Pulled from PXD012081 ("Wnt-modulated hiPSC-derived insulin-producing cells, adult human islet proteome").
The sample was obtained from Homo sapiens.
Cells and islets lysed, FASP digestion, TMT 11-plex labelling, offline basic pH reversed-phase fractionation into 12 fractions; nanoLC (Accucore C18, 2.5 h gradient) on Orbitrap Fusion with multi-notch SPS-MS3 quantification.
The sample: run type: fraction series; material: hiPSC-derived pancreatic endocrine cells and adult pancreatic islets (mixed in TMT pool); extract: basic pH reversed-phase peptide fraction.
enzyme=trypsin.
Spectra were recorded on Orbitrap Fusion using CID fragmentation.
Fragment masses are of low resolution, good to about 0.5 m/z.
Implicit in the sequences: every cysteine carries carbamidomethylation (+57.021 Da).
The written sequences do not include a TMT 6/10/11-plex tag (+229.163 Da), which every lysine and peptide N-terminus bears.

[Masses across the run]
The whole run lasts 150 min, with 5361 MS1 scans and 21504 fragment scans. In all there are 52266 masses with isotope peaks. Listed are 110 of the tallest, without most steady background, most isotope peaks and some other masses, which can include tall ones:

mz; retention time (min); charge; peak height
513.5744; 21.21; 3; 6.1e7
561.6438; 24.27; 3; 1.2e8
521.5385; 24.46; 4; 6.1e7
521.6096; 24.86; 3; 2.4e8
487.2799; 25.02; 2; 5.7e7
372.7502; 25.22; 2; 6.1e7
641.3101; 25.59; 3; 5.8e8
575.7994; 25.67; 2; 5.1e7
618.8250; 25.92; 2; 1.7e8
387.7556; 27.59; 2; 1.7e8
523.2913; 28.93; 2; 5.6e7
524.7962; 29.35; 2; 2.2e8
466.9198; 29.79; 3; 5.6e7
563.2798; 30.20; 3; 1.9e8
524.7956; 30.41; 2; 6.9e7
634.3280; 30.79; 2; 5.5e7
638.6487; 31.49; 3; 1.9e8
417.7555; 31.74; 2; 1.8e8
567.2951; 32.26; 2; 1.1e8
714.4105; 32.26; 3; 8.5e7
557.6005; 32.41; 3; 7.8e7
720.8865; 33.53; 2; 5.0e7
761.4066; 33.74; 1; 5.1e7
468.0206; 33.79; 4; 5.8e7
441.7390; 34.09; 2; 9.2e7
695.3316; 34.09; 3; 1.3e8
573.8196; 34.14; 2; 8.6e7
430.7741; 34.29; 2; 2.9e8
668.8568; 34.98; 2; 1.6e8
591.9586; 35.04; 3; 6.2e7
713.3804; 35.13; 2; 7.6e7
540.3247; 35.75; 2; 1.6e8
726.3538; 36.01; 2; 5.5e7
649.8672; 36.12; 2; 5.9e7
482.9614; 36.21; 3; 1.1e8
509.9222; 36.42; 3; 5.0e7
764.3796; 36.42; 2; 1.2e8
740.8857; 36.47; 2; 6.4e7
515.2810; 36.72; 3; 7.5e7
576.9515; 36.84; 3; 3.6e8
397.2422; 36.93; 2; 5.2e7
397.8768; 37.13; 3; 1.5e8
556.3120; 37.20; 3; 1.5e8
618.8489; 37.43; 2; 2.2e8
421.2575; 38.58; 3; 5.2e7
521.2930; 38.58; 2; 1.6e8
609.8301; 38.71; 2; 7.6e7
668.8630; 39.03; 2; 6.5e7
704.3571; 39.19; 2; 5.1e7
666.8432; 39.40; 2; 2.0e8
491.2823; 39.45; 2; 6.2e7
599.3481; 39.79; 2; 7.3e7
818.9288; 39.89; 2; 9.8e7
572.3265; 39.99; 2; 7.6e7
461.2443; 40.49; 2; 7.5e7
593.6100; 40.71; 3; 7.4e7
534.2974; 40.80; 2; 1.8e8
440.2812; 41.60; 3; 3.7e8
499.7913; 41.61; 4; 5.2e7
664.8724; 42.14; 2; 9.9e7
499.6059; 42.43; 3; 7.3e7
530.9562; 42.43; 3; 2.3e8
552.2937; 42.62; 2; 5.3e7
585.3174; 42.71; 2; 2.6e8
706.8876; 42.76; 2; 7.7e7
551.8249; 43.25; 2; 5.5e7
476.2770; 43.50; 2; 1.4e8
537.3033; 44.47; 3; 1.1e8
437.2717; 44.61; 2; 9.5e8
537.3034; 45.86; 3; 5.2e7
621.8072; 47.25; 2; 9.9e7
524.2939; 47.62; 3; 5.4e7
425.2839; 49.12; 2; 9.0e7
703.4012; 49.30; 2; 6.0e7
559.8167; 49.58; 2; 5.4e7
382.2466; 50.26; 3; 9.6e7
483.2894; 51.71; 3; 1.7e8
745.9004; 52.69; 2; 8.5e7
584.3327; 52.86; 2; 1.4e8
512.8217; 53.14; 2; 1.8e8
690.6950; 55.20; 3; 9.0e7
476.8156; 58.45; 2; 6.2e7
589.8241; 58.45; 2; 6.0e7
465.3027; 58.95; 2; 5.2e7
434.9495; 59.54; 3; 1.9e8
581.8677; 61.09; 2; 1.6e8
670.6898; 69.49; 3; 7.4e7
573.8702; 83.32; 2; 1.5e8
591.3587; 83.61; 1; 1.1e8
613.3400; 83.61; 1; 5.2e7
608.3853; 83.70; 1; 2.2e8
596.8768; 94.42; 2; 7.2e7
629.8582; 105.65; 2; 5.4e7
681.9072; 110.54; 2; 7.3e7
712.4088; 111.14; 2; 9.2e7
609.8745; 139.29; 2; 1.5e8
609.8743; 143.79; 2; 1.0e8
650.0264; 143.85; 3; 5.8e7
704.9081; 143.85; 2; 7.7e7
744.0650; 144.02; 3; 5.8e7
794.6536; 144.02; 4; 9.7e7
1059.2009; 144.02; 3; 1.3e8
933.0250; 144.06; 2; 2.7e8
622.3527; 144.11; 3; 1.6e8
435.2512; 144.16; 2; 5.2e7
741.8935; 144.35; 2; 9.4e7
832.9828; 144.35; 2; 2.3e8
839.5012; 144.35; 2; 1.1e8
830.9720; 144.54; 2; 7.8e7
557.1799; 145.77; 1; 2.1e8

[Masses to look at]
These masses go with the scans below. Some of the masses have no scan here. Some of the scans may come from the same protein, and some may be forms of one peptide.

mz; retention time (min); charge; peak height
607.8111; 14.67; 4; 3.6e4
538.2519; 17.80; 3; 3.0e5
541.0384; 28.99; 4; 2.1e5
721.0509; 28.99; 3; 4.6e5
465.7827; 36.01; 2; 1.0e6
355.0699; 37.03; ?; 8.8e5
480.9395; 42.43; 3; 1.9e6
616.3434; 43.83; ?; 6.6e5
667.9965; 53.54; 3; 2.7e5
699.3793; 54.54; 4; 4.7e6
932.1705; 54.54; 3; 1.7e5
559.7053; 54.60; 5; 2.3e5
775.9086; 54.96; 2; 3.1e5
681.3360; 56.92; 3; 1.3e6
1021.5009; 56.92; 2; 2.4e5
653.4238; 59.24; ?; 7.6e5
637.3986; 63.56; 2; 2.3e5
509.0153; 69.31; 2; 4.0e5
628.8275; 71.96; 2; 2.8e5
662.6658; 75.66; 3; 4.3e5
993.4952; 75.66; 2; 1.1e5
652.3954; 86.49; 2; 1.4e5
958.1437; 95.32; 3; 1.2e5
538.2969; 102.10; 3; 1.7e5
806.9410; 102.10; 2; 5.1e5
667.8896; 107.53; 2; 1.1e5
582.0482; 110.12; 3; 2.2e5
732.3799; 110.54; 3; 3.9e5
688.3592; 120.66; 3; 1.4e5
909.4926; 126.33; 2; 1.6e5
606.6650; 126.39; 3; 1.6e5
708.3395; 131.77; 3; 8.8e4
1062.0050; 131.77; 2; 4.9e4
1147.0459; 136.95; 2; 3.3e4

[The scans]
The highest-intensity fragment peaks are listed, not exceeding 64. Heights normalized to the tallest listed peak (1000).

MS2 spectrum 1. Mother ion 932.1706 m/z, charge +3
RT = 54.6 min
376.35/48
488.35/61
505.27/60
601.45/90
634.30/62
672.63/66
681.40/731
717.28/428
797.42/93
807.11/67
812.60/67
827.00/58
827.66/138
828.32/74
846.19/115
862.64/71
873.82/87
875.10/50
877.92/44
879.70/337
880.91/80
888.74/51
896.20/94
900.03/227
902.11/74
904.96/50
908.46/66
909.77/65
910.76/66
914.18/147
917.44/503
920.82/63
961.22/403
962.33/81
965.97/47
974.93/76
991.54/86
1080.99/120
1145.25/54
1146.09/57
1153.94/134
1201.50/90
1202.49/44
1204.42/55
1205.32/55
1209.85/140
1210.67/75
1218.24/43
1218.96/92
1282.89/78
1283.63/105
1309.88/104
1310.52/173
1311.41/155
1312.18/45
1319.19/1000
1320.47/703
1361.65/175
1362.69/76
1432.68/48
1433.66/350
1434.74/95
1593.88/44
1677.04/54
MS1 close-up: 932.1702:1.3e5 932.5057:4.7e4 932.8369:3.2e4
Annotated peaks: y1 376.35; y2 505.27; y3 634.30; y4 991.54; y6 1201.50; y6²⁺ 601.45; y7 1361.65; y7²⁺ 681.40; y9²⁺ 917.44; y10²⁺ 974.93; y13²⁺ 1153.94; y14²⁺ 1218.96; b5 846.19; b6 961.22; b8 1433.66; b9²⁺ 797.42; b12²⁺ 1080.99; y9-H2O²⁺ 908.46; y10-H2O²⁺ 965.97; b5-H2O 828.32; b4 or b8²⁺ 717.28; b14²⁺ or y14-H2O²⁺ 1209.85; b6+i 962.33; y6+i 1202.49; y7+i 1362.69; b8+i 1434.74
Proposed peptides: {"EETQEDKDCPIKEEK": "99%"}

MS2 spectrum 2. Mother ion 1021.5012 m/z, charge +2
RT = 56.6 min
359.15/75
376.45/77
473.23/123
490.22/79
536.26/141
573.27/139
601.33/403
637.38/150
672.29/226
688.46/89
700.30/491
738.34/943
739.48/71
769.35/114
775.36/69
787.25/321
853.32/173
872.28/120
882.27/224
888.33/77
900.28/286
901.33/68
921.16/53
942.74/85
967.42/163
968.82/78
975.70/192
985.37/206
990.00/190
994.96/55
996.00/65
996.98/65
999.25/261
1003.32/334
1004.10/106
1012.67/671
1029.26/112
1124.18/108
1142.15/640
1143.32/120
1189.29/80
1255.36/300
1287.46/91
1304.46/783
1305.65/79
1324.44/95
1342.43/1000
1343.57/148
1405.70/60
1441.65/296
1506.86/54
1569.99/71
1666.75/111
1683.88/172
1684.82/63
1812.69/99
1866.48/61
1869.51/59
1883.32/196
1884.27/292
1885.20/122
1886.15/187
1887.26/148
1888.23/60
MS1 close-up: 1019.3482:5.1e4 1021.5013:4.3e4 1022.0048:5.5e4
Annotated peaks: y2 536.26; y3 637.38; y4 738.34; y5 853.32; y7 1142.15; y8 1255.36; y9 1342.43; y10 1441.65; y12 1683.88; b2 473.23; b3 601.33; b4 700.30; b5 787.25; b6 900.28; b7 1029.26; b8 1189.29; b9 1304.46; b10 1405.70; y9-H2O 1324.44; b5-H2O 769.35; b6-H2O 882.27; b9-NH3 1287.46; a3 573.27; a4 672.29; b12 or y12-NH3 1666.75; parent-H2O²⁺ 1012.67; y4+i 739.48; b6+i 901.33; y7+i 1143.32; b9+i 1305.65; y9+i 1343.57; y12+i 1684.82
Proposed peptides: {"ENQVSIECDTTCK": "99%"}

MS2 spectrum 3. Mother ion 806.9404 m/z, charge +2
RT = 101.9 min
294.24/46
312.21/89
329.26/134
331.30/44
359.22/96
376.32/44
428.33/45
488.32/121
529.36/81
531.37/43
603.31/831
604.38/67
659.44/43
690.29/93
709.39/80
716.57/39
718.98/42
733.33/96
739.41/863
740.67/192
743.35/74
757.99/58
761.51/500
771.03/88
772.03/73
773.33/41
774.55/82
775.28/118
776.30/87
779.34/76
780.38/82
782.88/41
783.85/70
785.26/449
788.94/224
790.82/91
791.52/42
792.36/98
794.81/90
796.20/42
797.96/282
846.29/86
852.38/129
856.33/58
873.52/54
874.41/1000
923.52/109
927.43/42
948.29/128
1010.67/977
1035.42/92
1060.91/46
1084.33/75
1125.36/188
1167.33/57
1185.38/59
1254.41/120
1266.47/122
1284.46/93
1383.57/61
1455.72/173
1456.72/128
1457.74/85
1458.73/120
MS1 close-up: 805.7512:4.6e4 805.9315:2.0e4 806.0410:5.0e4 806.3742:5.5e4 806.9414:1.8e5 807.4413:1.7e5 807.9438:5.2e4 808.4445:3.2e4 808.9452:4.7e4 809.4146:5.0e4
Annotated peaks: y3 329.26; y4 428.33; y5 529.36; y7 739.41; y8 852.38; y9 923.52; y10 1010.67; y11 1125.36; y12 1254.41; b1 359.22; b2 488.32; b3 603.31; b4 690.29; b5 761.51; b6 874.41; b10 1284.46; y3-NH3 312.21; b5-H2O 743.35; b6-H2O 856.33; a1 331.30; a5 733.33; parent-H2O²⁺ 797.96; b3+i 604.38
Proposed peptides: {"EEDSAIPITVPGR": "99%"}

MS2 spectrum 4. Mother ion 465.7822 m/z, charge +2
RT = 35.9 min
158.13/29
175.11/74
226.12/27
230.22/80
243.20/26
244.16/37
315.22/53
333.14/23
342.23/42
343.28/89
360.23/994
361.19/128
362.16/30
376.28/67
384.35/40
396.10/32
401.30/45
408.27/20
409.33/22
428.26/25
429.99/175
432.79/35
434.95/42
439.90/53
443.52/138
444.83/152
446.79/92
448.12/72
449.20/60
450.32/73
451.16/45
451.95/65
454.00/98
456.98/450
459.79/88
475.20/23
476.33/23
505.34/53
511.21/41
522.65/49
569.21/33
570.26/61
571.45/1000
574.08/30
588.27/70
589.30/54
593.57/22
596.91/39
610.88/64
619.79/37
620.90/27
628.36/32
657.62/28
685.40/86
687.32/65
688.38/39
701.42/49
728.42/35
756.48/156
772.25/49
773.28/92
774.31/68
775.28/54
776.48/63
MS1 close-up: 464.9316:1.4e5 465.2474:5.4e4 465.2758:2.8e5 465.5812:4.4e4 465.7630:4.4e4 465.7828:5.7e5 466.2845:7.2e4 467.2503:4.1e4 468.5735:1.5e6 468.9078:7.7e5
Annotated peaks: y1 175.11; y4 360.23; y5 475.20; y6 588.27; b1 343.28; b3 571.45; b4 628.36; b5 685.40; b6 756.48; y1-NH3 158.13; a1 315.22; a2 428.26; parent-H2O²⁺ 456.98; y4+i 361.19
Proposed peptides: {"LLDGGAR": "85%"}

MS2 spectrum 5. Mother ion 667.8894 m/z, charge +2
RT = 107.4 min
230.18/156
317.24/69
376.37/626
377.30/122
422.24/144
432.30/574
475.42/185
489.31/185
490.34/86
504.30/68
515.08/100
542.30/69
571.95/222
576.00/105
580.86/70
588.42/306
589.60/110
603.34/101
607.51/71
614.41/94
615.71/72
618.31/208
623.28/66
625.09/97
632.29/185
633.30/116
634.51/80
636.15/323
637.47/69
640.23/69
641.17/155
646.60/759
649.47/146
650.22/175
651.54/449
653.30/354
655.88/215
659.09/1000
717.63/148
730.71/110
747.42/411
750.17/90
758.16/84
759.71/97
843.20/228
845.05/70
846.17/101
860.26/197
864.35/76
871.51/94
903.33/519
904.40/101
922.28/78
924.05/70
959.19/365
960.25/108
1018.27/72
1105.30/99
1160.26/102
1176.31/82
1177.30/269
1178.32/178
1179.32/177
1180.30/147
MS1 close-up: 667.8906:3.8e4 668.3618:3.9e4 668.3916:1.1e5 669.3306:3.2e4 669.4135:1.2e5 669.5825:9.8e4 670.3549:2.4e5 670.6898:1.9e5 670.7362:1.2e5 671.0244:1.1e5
Annotated peaks: y1 376.37; y2 475.42; y3 588.42; y4 717.63; y5 903.33; b1 317.24; b2 432.30; b3 618.31; b4 747.42; b5 860.26; parent-H2O²⁺ 659.09; y1+i 377.30; y3+i 589.60; y5+i 904.40
Proposed peptides: {"SDWELVK": "99%"}

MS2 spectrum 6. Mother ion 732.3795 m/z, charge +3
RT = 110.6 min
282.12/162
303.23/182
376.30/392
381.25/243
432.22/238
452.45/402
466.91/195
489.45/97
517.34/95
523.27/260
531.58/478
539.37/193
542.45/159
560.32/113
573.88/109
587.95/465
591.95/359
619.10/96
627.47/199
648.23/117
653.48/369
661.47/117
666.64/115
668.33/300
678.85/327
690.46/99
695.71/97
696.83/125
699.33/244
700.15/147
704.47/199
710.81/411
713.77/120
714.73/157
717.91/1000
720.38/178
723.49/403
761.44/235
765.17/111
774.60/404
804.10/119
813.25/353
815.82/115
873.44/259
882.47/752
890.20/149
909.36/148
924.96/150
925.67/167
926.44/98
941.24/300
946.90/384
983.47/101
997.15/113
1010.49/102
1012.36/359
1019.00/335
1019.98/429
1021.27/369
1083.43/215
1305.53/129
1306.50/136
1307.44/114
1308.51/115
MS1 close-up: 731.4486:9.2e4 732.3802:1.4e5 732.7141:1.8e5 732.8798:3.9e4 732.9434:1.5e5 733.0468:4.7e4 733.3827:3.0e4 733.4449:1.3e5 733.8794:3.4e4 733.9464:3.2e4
Annotated peaks: y2 303.23; y3 432.22; y5 648.23; y6 761.44; y6²⁺ 381.25; y8 1021.27; y11²⁺ 696.83; b4²⁺ 466.91; b5²⁺ 531.58; b6²⁺ 587.95; b7 1305.53; b7²⁺ 653.48; b8²⁺ 717.91; b9²⁺ 774.60; b11²⁺ 882.47; b12²⁺ 946.90; b11-H2O²⁺ or y7-NH3 873.44
Proposed peptides: {"DKTEELMELTDEQR": "99%"}

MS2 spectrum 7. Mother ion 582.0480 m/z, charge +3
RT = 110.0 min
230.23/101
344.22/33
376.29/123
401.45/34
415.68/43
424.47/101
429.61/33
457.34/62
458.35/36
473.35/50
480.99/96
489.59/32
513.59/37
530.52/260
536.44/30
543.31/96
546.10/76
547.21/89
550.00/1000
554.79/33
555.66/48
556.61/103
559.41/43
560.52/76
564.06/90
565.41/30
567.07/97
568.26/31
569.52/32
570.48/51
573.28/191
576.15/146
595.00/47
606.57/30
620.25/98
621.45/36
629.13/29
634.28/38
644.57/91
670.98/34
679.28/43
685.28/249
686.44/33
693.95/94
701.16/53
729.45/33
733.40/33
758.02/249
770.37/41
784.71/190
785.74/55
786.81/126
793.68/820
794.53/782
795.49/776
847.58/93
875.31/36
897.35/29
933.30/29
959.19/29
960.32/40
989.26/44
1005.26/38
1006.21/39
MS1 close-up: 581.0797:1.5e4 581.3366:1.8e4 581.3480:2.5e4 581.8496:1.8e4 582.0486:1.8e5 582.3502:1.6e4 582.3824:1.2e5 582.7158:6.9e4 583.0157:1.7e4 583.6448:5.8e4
Annotated peaks: y1 376.29; y2 733.40; y3 847.58; y5²⁺ 530.52; y6²⁺ 595.00; y7²⁺ 644.57; y8²⁺ 701.16; y9²⁺ 729.45; b2 344.22; b3 457.34; b4 556.61; b6 784.71; y4²⁺ or y9-H2O³⁺ 480.99; b5 or b9²⁺ 685.28; parent-H2O³⁺ 576.15; b6+i 785.74
Proposed peptides: {"GGLVEVINKK": "99%"}

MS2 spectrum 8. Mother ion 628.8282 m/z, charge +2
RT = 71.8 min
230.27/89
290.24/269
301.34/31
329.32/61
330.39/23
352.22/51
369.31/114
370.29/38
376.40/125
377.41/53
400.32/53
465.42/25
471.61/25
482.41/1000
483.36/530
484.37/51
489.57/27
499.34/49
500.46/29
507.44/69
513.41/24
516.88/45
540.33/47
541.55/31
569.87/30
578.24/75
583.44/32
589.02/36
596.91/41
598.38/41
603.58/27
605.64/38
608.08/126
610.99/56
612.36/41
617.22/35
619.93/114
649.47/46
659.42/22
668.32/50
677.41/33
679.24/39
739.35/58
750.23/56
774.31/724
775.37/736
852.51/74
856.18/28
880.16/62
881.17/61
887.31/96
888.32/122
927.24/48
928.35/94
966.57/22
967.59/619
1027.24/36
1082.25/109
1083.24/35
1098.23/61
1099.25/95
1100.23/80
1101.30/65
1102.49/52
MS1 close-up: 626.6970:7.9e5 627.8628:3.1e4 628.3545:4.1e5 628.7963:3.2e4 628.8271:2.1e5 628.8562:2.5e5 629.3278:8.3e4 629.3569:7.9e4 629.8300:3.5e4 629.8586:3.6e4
Annotated peaks: y2 290.24; b2 540.33; b3 668.32; b4 739.35; b5 852.51; b6 967.59; parent-H2O²⁺ 619.93
Proposed peptides: {"FYQALDDR": "80%"}

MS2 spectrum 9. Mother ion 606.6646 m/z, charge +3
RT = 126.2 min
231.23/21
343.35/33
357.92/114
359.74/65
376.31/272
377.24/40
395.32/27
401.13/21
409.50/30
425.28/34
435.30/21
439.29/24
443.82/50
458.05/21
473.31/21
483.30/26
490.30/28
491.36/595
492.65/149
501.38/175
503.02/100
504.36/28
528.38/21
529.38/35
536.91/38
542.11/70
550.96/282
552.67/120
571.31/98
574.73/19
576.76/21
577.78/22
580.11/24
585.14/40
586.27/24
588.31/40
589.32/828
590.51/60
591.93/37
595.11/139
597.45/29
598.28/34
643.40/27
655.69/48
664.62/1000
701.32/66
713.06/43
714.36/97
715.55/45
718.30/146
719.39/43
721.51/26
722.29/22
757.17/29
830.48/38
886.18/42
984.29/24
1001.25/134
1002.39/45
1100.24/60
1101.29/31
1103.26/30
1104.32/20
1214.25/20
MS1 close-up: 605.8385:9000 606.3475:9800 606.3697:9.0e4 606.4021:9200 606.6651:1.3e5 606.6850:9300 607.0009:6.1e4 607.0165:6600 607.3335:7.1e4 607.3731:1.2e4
Annotated peaks: y1 376.31; y2 491.36; y4 718.30; y8²⁺ 588.31; b2 529.38; b3 643.40; b4 757.17; b5²⁺ 443.82; b6 1001.25; b6²⁺ 501.38; b7²⁺ 550.96; b9²⁺ 664.62; y4-NH3 701.32; b6-H2O²⁺ or b6-NH3²⁺ 492.65; y1+i 377.24; y4+i 719.39; b6+i 1002.39
Proposed peptides: {"IWNNEDVNLDK": "99%"}

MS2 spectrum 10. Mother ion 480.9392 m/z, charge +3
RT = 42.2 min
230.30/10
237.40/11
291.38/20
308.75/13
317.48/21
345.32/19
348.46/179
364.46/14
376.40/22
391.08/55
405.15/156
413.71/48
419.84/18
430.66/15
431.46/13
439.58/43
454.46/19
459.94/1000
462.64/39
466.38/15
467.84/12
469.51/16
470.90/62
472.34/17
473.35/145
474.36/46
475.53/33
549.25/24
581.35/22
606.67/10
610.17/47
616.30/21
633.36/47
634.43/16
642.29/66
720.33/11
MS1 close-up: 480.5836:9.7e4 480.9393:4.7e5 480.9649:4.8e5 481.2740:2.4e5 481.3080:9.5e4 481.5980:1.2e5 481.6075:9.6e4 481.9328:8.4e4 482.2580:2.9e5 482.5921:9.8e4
Annotated peaks: y1 376.40; y2 473.35; y3 633.36; b3 581.35; b3²⁺ 291.38; b4²⁺ 348.46; b5²⁺ 405.15; y3-NH3 616.30; y2+i 474.36; y3+i 634.43
Proposed peptides: {"DVHNLCPK": "99%"}

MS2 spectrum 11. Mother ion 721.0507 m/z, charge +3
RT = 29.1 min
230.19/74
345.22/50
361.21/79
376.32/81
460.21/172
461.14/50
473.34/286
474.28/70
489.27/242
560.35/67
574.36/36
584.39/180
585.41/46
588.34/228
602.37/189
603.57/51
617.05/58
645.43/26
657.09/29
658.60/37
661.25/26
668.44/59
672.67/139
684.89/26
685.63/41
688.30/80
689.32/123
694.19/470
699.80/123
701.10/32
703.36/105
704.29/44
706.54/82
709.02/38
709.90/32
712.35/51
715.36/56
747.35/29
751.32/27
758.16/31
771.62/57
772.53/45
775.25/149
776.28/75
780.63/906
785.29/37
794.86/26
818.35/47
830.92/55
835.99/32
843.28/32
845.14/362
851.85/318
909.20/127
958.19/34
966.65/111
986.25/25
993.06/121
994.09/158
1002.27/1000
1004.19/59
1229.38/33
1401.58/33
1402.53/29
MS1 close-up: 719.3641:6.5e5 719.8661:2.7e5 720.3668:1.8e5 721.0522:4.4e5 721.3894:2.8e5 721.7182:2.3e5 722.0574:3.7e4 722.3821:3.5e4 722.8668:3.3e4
Annotated peaks: y1 376.32; y2 473.34; y3 602.37; y5 818.35; y6²⁺ 588.34; y7²⁺ 617.05; y8²⁺ 645.43; y9²⁺ 694.19; y12²⁺ 851.85; y13²⁺ 909.20; b1 345.22; b2 460.21; b3 574.36; b4 661.25; b5 775.25; b9²⁺ 672.67; b11²⁺ 780.63; b12²⁺ 845.14; y3-H2O 584.39; y9-H2O²⁺ 684.89; b12-H2O²⁺ 835.99; a5 747.35; b2+i 461.14; y2+i 474.28; y3+i 603.57; b5+i 776.28
Proposed peptides: {"DDNSNPGGKTDEPK": "99%"}

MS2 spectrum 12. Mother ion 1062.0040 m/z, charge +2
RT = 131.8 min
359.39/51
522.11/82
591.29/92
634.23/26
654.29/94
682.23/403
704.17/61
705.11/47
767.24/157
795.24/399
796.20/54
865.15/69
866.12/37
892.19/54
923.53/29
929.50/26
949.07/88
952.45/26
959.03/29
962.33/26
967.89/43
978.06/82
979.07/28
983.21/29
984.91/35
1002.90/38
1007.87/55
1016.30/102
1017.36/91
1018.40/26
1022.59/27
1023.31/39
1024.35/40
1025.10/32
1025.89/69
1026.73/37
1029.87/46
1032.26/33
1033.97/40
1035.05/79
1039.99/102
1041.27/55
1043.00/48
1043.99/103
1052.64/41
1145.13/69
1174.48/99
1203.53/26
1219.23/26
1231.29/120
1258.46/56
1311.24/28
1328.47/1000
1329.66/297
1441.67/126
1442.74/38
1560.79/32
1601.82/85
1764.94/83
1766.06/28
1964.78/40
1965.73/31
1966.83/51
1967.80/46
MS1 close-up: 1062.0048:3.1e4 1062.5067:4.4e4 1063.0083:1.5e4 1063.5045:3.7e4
Annotated peaks: y7 634.23; y9 865.15; y10 978.06; y12 1174.48; y13 1231.29; y14 1328.47; y15 1441.67; y16 1601.82; y17 1764.94; b2 522.11; b3 682.23; b4 795.24; b5 892.19; b6 949.07; b9 1258.46; b12 1560.79; a3 654.29; a4 767.24; b4+i 796.20; y9+i 866.12; y10+i 979.07; y14+i 1329.66; y15+i 1442.74; y17+i 1766.06
Proposed peptides: {"EYCLPGPVLCAACGGGGR": "99%"}

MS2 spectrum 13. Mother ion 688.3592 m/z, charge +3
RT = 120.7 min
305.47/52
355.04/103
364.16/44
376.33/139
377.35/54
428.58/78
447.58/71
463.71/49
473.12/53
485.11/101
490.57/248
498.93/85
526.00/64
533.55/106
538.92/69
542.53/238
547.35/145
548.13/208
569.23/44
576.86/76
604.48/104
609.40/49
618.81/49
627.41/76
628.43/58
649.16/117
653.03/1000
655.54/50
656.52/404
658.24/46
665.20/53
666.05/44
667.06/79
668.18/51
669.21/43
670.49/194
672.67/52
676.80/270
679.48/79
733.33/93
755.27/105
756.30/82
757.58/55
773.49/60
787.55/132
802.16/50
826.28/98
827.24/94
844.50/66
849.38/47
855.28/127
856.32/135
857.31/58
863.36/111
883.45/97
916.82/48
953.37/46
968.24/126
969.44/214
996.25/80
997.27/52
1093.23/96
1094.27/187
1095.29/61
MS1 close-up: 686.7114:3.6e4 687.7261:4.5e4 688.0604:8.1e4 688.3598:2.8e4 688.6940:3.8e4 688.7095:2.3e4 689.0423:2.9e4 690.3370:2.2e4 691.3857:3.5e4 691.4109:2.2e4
Annotated peaks: y1 376.33; y2 490.57; y4 733.33; y9²⁺ 655.54; b6 883.45; b7²⁺ 498.93; b12²⁺ 787.55; b8-H2O²⁺ 533.55; b3 or b8²⁺ 542.53
Proposed peptides: {"AIQPDELSSCGWNK": "90%"}

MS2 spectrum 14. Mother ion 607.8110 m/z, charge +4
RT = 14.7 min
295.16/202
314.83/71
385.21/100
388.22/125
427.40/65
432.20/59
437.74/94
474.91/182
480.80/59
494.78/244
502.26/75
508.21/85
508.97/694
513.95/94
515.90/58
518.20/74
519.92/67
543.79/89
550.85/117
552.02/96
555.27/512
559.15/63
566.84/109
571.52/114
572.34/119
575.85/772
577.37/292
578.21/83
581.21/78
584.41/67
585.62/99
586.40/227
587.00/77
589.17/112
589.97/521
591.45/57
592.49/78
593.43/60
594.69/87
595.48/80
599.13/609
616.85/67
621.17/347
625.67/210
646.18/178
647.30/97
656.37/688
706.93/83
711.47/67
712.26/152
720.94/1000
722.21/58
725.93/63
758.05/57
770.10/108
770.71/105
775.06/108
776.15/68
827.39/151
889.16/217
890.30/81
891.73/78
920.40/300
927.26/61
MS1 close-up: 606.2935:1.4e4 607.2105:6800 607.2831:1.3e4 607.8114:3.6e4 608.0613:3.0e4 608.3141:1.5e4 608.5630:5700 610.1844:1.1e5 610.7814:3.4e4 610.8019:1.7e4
Annotated peaks: y3 589.17; y3²⁺ 295.16; y7²⁺ 508.97; y8²⁺ 577.37; y9²⁺ 621.17; y10²⁺ 656.37; y11²⁺ 720.94; y12²⁺ 770.10; y13²⁺ 827.39; y14²⁺ 891.73; b3 518.20; b4 646.18; b5 775.06; b6 889.16; b9²⁺ 594.69; b11²⁺ 706.93; b15²⁺ 920.40; b9-H2O²⁺ 585.62; b4+i 647.30; b5+i 776.15; b6+i 890.30
Proposed peptides: {"SNSQENVEASHPSQDGKR": "99%"}

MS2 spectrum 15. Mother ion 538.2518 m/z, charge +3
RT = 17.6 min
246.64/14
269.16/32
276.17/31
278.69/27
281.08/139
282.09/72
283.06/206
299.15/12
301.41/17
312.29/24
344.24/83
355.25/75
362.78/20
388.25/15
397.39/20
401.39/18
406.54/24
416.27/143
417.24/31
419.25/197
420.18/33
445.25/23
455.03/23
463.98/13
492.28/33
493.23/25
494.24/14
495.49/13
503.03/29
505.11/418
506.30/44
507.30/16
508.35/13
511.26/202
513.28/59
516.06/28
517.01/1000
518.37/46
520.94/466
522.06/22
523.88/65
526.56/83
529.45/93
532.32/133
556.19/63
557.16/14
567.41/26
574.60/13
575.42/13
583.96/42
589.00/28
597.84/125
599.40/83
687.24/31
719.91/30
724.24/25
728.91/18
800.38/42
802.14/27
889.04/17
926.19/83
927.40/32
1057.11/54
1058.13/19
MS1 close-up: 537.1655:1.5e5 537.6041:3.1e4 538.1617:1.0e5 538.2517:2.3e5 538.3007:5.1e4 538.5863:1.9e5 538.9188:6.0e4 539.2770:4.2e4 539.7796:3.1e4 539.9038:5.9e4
Annotated peaks: y3 419.25; y4 556.19; y4²⁺ 278.69; y5 687.24; y5²⁺ 344.24; y7²⁺ 445.25; y10²⁺ 599.40; b2 416.27; b3 513.28; b5 724.24; b7 926.19; b8²⁺ 529.45; b9²⁺ 597.84; b11²⁺ 719.91; parent-H2O³⁺ 532.32; b2+i 417.24; y3+i 420.18; y4+i 557.16
Proposed peptides: {"GEPPNSDMHPM[Oxidation]R": "99%"}

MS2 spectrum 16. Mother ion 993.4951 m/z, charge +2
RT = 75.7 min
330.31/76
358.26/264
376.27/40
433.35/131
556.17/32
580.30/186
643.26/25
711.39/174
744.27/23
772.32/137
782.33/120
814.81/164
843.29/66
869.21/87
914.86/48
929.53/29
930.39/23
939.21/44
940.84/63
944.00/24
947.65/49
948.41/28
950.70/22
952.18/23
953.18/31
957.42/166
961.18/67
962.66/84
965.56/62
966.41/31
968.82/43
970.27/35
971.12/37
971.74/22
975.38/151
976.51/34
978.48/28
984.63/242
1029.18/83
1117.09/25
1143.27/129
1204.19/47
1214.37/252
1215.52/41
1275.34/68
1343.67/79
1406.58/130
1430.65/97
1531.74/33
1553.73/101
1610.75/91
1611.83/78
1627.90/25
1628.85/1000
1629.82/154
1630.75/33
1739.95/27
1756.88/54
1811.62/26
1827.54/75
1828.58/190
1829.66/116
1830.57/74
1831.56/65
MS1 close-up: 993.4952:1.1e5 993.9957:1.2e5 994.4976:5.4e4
Annotated peaks: y1 376.27; y2 433.35; y3 580.30; y4 711.39; y5 782.33; y6 869.21; y7 1029.18; y8 1143.27; y9 1214.37; y10 1343.67; y11 1430.65; y12 1531.74; y13 1628.85; y13²⁺ 814.81; b1 358.26; b3 556.17; b4 643.26; b5 772.32; b6 843.29; b7 957.42; b11 1406.58; b12 1553.73; b13 1610.75; a1 330.31; a5 744.27; a7 929.53; parent-H2O²⁺ 984.63; y9+i 1215.52; y13+i 1629.82
Proposed peptides: {"QPTSEANCSAMFGK": "99%"}

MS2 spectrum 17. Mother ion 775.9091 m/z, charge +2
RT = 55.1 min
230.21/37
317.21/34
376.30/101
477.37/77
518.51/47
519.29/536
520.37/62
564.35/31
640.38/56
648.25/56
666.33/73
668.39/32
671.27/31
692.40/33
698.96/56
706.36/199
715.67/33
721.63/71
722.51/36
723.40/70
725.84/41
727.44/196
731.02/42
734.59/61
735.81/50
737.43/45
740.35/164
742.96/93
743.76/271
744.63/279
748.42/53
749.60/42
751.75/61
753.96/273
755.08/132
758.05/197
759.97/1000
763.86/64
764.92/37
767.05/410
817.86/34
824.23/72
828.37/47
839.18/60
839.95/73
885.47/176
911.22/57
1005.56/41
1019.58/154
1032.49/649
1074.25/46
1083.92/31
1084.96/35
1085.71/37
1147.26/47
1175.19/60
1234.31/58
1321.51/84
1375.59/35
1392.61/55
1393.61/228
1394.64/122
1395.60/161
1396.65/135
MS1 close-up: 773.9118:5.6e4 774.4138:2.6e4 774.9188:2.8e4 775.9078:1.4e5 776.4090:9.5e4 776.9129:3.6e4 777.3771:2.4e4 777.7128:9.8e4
Annotated peaks: y2 477.37; y3 640.38; y4 727.44; y5 828.37; y6 885.47; y7 1032.49; b1 317.21; b3 519.29; b4 666.33; b5 723.40; b4-H2O 648.25; b5-NH3 706.36; y1 or a2 376.30; parent-H2O²⁺ 767.05; b3+i 520.37
Proposed peptides: {"SSDFGTSYTK": "99%"}

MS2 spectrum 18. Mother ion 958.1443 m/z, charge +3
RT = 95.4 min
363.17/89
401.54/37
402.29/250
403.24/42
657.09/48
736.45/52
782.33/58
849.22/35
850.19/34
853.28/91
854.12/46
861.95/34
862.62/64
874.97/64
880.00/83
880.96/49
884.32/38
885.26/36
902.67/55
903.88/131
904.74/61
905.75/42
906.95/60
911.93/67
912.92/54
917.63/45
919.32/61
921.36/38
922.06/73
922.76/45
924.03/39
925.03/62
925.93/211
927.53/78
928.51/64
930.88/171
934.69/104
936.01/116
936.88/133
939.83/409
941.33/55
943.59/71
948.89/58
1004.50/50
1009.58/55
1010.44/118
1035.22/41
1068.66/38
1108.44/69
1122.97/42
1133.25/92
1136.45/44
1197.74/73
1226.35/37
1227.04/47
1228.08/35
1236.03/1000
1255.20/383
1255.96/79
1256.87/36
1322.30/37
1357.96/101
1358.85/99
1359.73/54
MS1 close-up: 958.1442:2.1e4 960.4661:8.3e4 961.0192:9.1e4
Annotated peaks: y3 363.17; y14²⁺ 911.93; y16²⁺ 1010.44; y19²⁺ 1136.45; y21²⁺ 1236.03; b2 402.29; b14²⁺ 874.97; b15²⁺ 939.83; b17²⁺ 1068.66; b18²⁺ 1133.25; b19²⁺ 1197.74; b20²⁺ 1255.20; b7 or y13-H2O²⁺ 853.28; b15-H2O²⁺ or b15-NH3²⁺ 930.88; b2+i 403.24
Proposed peptides: {"GDPTGPVPVVGKGEEEEEEDGMR picked at isotope +1": "99%"}

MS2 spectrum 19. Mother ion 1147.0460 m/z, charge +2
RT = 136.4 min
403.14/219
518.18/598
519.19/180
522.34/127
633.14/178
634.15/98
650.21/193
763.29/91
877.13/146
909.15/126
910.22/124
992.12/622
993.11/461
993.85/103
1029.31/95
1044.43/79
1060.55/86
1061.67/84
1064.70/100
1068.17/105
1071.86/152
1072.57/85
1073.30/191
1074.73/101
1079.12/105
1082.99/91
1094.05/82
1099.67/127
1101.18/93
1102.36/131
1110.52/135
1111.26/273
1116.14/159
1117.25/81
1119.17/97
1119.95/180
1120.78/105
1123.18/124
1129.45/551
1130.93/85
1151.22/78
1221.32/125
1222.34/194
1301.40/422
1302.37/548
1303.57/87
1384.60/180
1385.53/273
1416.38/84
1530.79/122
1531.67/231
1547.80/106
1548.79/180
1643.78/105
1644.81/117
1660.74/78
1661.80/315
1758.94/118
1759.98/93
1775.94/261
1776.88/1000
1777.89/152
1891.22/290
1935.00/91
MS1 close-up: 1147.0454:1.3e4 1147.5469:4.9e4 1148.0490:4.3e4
Annotated peaks: y3 403.14; y4 518.18; y7 909.15; y8 1072.57; y11 1301.40; y12 1416.38; y14 1643.78; y16 1935.00; b2 522.34; b3 650.21; b4 763.29; b6 992.12; b10 1384.60; b11 1547.80; b12 1660.74; b13 1775.94; y5 or b3-NH3 633.14; y4+i 519.19; b6+i 993.11; y14+i 1644.81
Proposed peptides: {"EYQLNDSAAYYLN[Deamidated]DLDR": "98%"}

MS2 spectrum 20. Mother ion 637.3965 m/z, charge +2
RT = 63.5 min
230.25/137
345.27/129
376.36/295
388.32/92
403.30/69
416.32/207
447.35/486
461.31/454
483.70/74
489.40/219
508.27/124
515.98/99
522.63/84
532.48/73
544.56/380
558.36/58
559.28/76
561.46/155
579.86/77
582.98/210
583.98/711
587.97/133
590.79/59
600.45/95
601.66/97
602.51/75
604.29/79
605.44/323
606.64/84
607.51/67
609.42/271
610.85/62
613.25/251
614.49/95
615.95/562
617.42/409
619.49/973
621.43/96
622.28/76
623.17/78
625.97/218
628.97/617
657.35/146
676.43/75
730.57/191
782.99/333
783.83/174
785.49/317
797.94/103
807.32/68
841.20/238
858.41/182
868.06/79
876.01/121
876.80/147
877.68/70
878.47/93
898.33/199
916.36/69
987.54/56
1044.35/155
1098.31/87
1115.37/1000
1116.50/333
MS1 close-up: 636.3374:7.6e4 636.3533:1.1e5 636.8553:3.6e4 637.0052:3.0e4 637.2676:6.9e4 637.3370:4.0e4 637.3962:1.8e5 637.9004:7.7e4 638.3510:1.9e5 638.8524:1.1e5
Annotated peaks: y1 376.36; y2 489.40; y3 617.42; y4 730.57; y6 987.54; b2 416.32; b4 657.35; b5 785.49; y3-NH3 600.45; a2 388.32
Proposed peptides: {"GEQIQLK": "90%"}

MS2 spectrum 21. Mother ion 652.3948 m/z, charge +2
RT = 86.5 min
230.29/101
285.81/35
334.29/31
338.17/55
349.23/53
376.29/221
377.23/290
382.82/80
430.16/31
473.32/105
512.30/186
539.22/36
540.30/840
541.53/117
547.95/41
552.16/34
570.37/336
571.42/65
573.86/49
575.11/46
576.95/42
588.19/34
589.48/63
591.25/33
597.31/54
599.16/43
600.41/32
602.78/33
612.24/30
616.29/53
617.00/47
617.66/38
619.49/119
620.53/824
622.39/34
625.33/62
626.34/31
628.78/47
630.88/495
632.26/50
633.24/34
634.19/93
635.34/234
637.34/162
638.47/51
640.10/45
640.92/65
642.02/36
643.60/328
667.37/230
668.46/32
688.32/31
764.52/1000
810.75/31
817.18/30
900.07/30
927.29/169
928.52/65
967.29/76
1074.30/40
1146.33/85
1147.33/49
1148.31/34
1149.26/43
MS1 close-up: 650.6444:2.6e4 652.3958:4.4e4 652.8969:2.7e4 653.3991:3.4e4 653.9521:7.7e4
Annotated peaks: y1 376.29; y2 473.32; y3 570.37; y4 667.37; y4²⁺ 334.29; y5 764.52; y5²⁺ 382.82; b1 377.23; b2 540.30; b3 637.34; b6 928.52; a1 349.23; a2 512.30; parent-H2O²⁺ 643.60; y3+i 571.42; b3+i 638.47; y4+i 668.46
Proposed peptides: {"FYPPPPK": "99%"}

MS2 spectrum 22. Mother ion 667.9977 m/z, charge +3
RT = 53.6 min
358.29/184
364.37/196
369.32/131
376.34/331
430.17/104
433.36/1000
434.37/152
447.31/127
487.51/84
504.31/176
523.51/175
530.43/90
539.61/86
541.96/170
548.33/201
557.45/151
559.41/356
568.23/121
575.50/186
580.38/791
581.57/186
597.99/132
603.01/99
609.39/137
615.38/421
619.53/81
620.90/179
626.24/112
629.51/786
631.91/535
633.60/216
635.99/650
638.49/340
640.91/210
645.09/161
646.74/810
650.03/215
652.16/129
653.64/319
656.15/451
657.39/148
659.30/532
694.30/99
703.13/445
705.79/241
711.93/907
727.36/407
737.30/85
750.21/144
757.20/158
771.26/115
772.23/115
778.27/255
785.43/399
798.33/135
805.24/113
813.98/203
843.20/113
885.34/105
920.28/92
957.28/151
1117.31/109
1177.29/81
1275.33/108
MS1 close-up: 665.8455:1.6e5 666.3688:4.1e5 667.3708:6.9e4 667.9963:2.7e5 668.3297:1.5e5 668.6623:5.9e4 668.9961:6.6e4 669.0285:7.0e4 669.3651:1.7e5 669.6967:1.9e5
Compared with scan 16, this peptide measures about 16.00 Da heavier. Shared peaks include scan 16's b1, b5, y1, y2 and y3. Shifted by that mass: that scan's y4 to 727.36, y5 to 798.33, y6 to 885.34.
Annotated peaks: y1 376.34; y2 433.36; y3 580.38; y4 727.36; y4²⁺ 364.37; y5 798.33; y6 885.34; y7²⁺ 523.51; b1 358.29; b5 772.23; b8²⁺ 559.41; b9²⁺ 603.01; b10²⁺ 638.49; b11²⁺ 711.93; b12²⁺ 785.43; b10-H2O²⁺ 629.51; b11-H2O²⁺ 703.13; b13²⁺ or y13-H2O²⁺ 813.98; y2+i 434.37; y3+i 581.57
Proposed peptides: {"QPTSEANCSAM[Oxidation]FGK": "99%"}

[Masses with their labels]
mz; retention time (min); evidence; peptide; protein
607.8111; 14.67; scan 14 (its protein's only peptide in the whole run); SNSQENVEASHPSQDGKR; APBA1 (rests on one peptide)
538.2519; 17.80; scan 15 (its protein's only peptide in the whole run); GEPPNSDMHPM[Oxidation]R; STK26 (rests on one peptide)
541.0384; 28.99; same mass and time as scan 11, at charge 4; DDNSNPGGKTDEPK; SCG3
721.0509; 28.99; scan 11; DDNSNPGGKTDEPK; SCG3
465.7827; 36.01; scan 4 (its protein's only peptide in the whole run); LLDGGAR; TTN (or a close relative) (rests on one peptide)
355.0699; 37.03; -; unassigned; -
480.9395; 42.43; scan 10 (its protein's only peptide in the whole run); DVHNLCPK; TAF2 (rests on one peptide)
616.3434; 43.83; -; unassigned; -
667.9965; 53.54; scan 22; QPTSEANCSAM[Oxidation]FGK; PDS5A
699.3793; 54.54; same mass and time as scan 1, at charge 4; EETQEDKDCPIKEEK; PTPN1
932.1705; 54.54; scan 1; EETQEDKDCPIKEEK; PTPN1
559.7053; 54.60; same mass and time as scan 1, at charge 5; EETQEDKDCPIKEEK; PTPN1
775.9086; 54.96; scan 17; SSDFGTSYTK; SORCS2
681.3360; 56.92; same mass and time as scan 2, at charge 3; ENQVSIECDTTCK; NFXL1
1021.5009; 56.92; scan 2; ENQVSIECDTTCK; NFXL1
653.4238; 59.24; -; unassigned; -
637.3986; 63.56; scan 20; GEQIQLK; C5
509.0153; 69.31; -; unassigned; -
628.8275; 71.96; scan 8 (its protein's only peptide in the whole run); FYQALDDR (uncertain); AGPAT5, if the peptide is right (rests on one peptide)
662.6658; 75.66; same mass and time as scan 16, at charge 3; QPTSEANCSAMFGK; PDS5A
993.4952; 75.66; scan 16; QPTSEANCSAMFGK; PDS5A
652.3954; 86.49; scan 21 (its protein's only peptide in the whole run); FYPPPPK; SELENON (rests on one peptide)
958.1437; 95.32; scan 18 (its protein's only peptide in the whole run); GDPTGPVPVVGKGEEEEEEDGMR picked at isotope +1; RIN3 (rests on one peptide)
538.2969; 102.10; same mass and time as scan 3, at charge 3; EEDSAIPITVPGR; ARID3A
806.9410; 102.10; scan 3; EEDSAIPITVPGR; ARID3A
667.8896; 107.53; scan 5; SDWELVK; SORCS2
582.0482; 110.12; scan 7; GGLVEVINKK; ARID3A
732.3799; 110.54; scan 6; DKTEELMELTDEQR; USP47
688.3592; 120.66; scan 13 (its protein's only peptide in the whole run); AIQPDELSSCGWNK; RALGPS2 (rests on one peptide)
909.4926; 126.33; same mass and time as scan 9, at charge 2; IWNNEDVNLDK; NOL11
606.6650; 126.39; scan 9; IWNNEDVNLDK; NOL11
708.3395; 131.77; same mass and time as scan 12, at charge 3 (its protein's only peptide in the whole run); EYCLPGPVLCAACGGGGR; FAAP100 (rests on one peptide)
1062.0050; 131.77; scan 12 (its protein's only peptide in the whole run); EYCLPGPVLCAACGGGGR; FAAP100 (rests on one peptide)
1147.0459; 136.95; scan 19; EYQLNDSAAYYLN[Deamidated]DLDR; GNAI1 (or a close relative)

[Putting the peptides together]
- Scans 3 and 7: 2 peptides of AT-rich interactive domain-containing protein 3A (ARID3A, Q99856). These scans cover residues 283-292 and 400-412 of its 593 residues.
- Scans 5 and 17: 2 peptides of VPS10 domain-containing receptor SorCS2 (SORCS2, Q96PQ0). These scans cover residues 184-193 and 632-638 of its 1159 residues.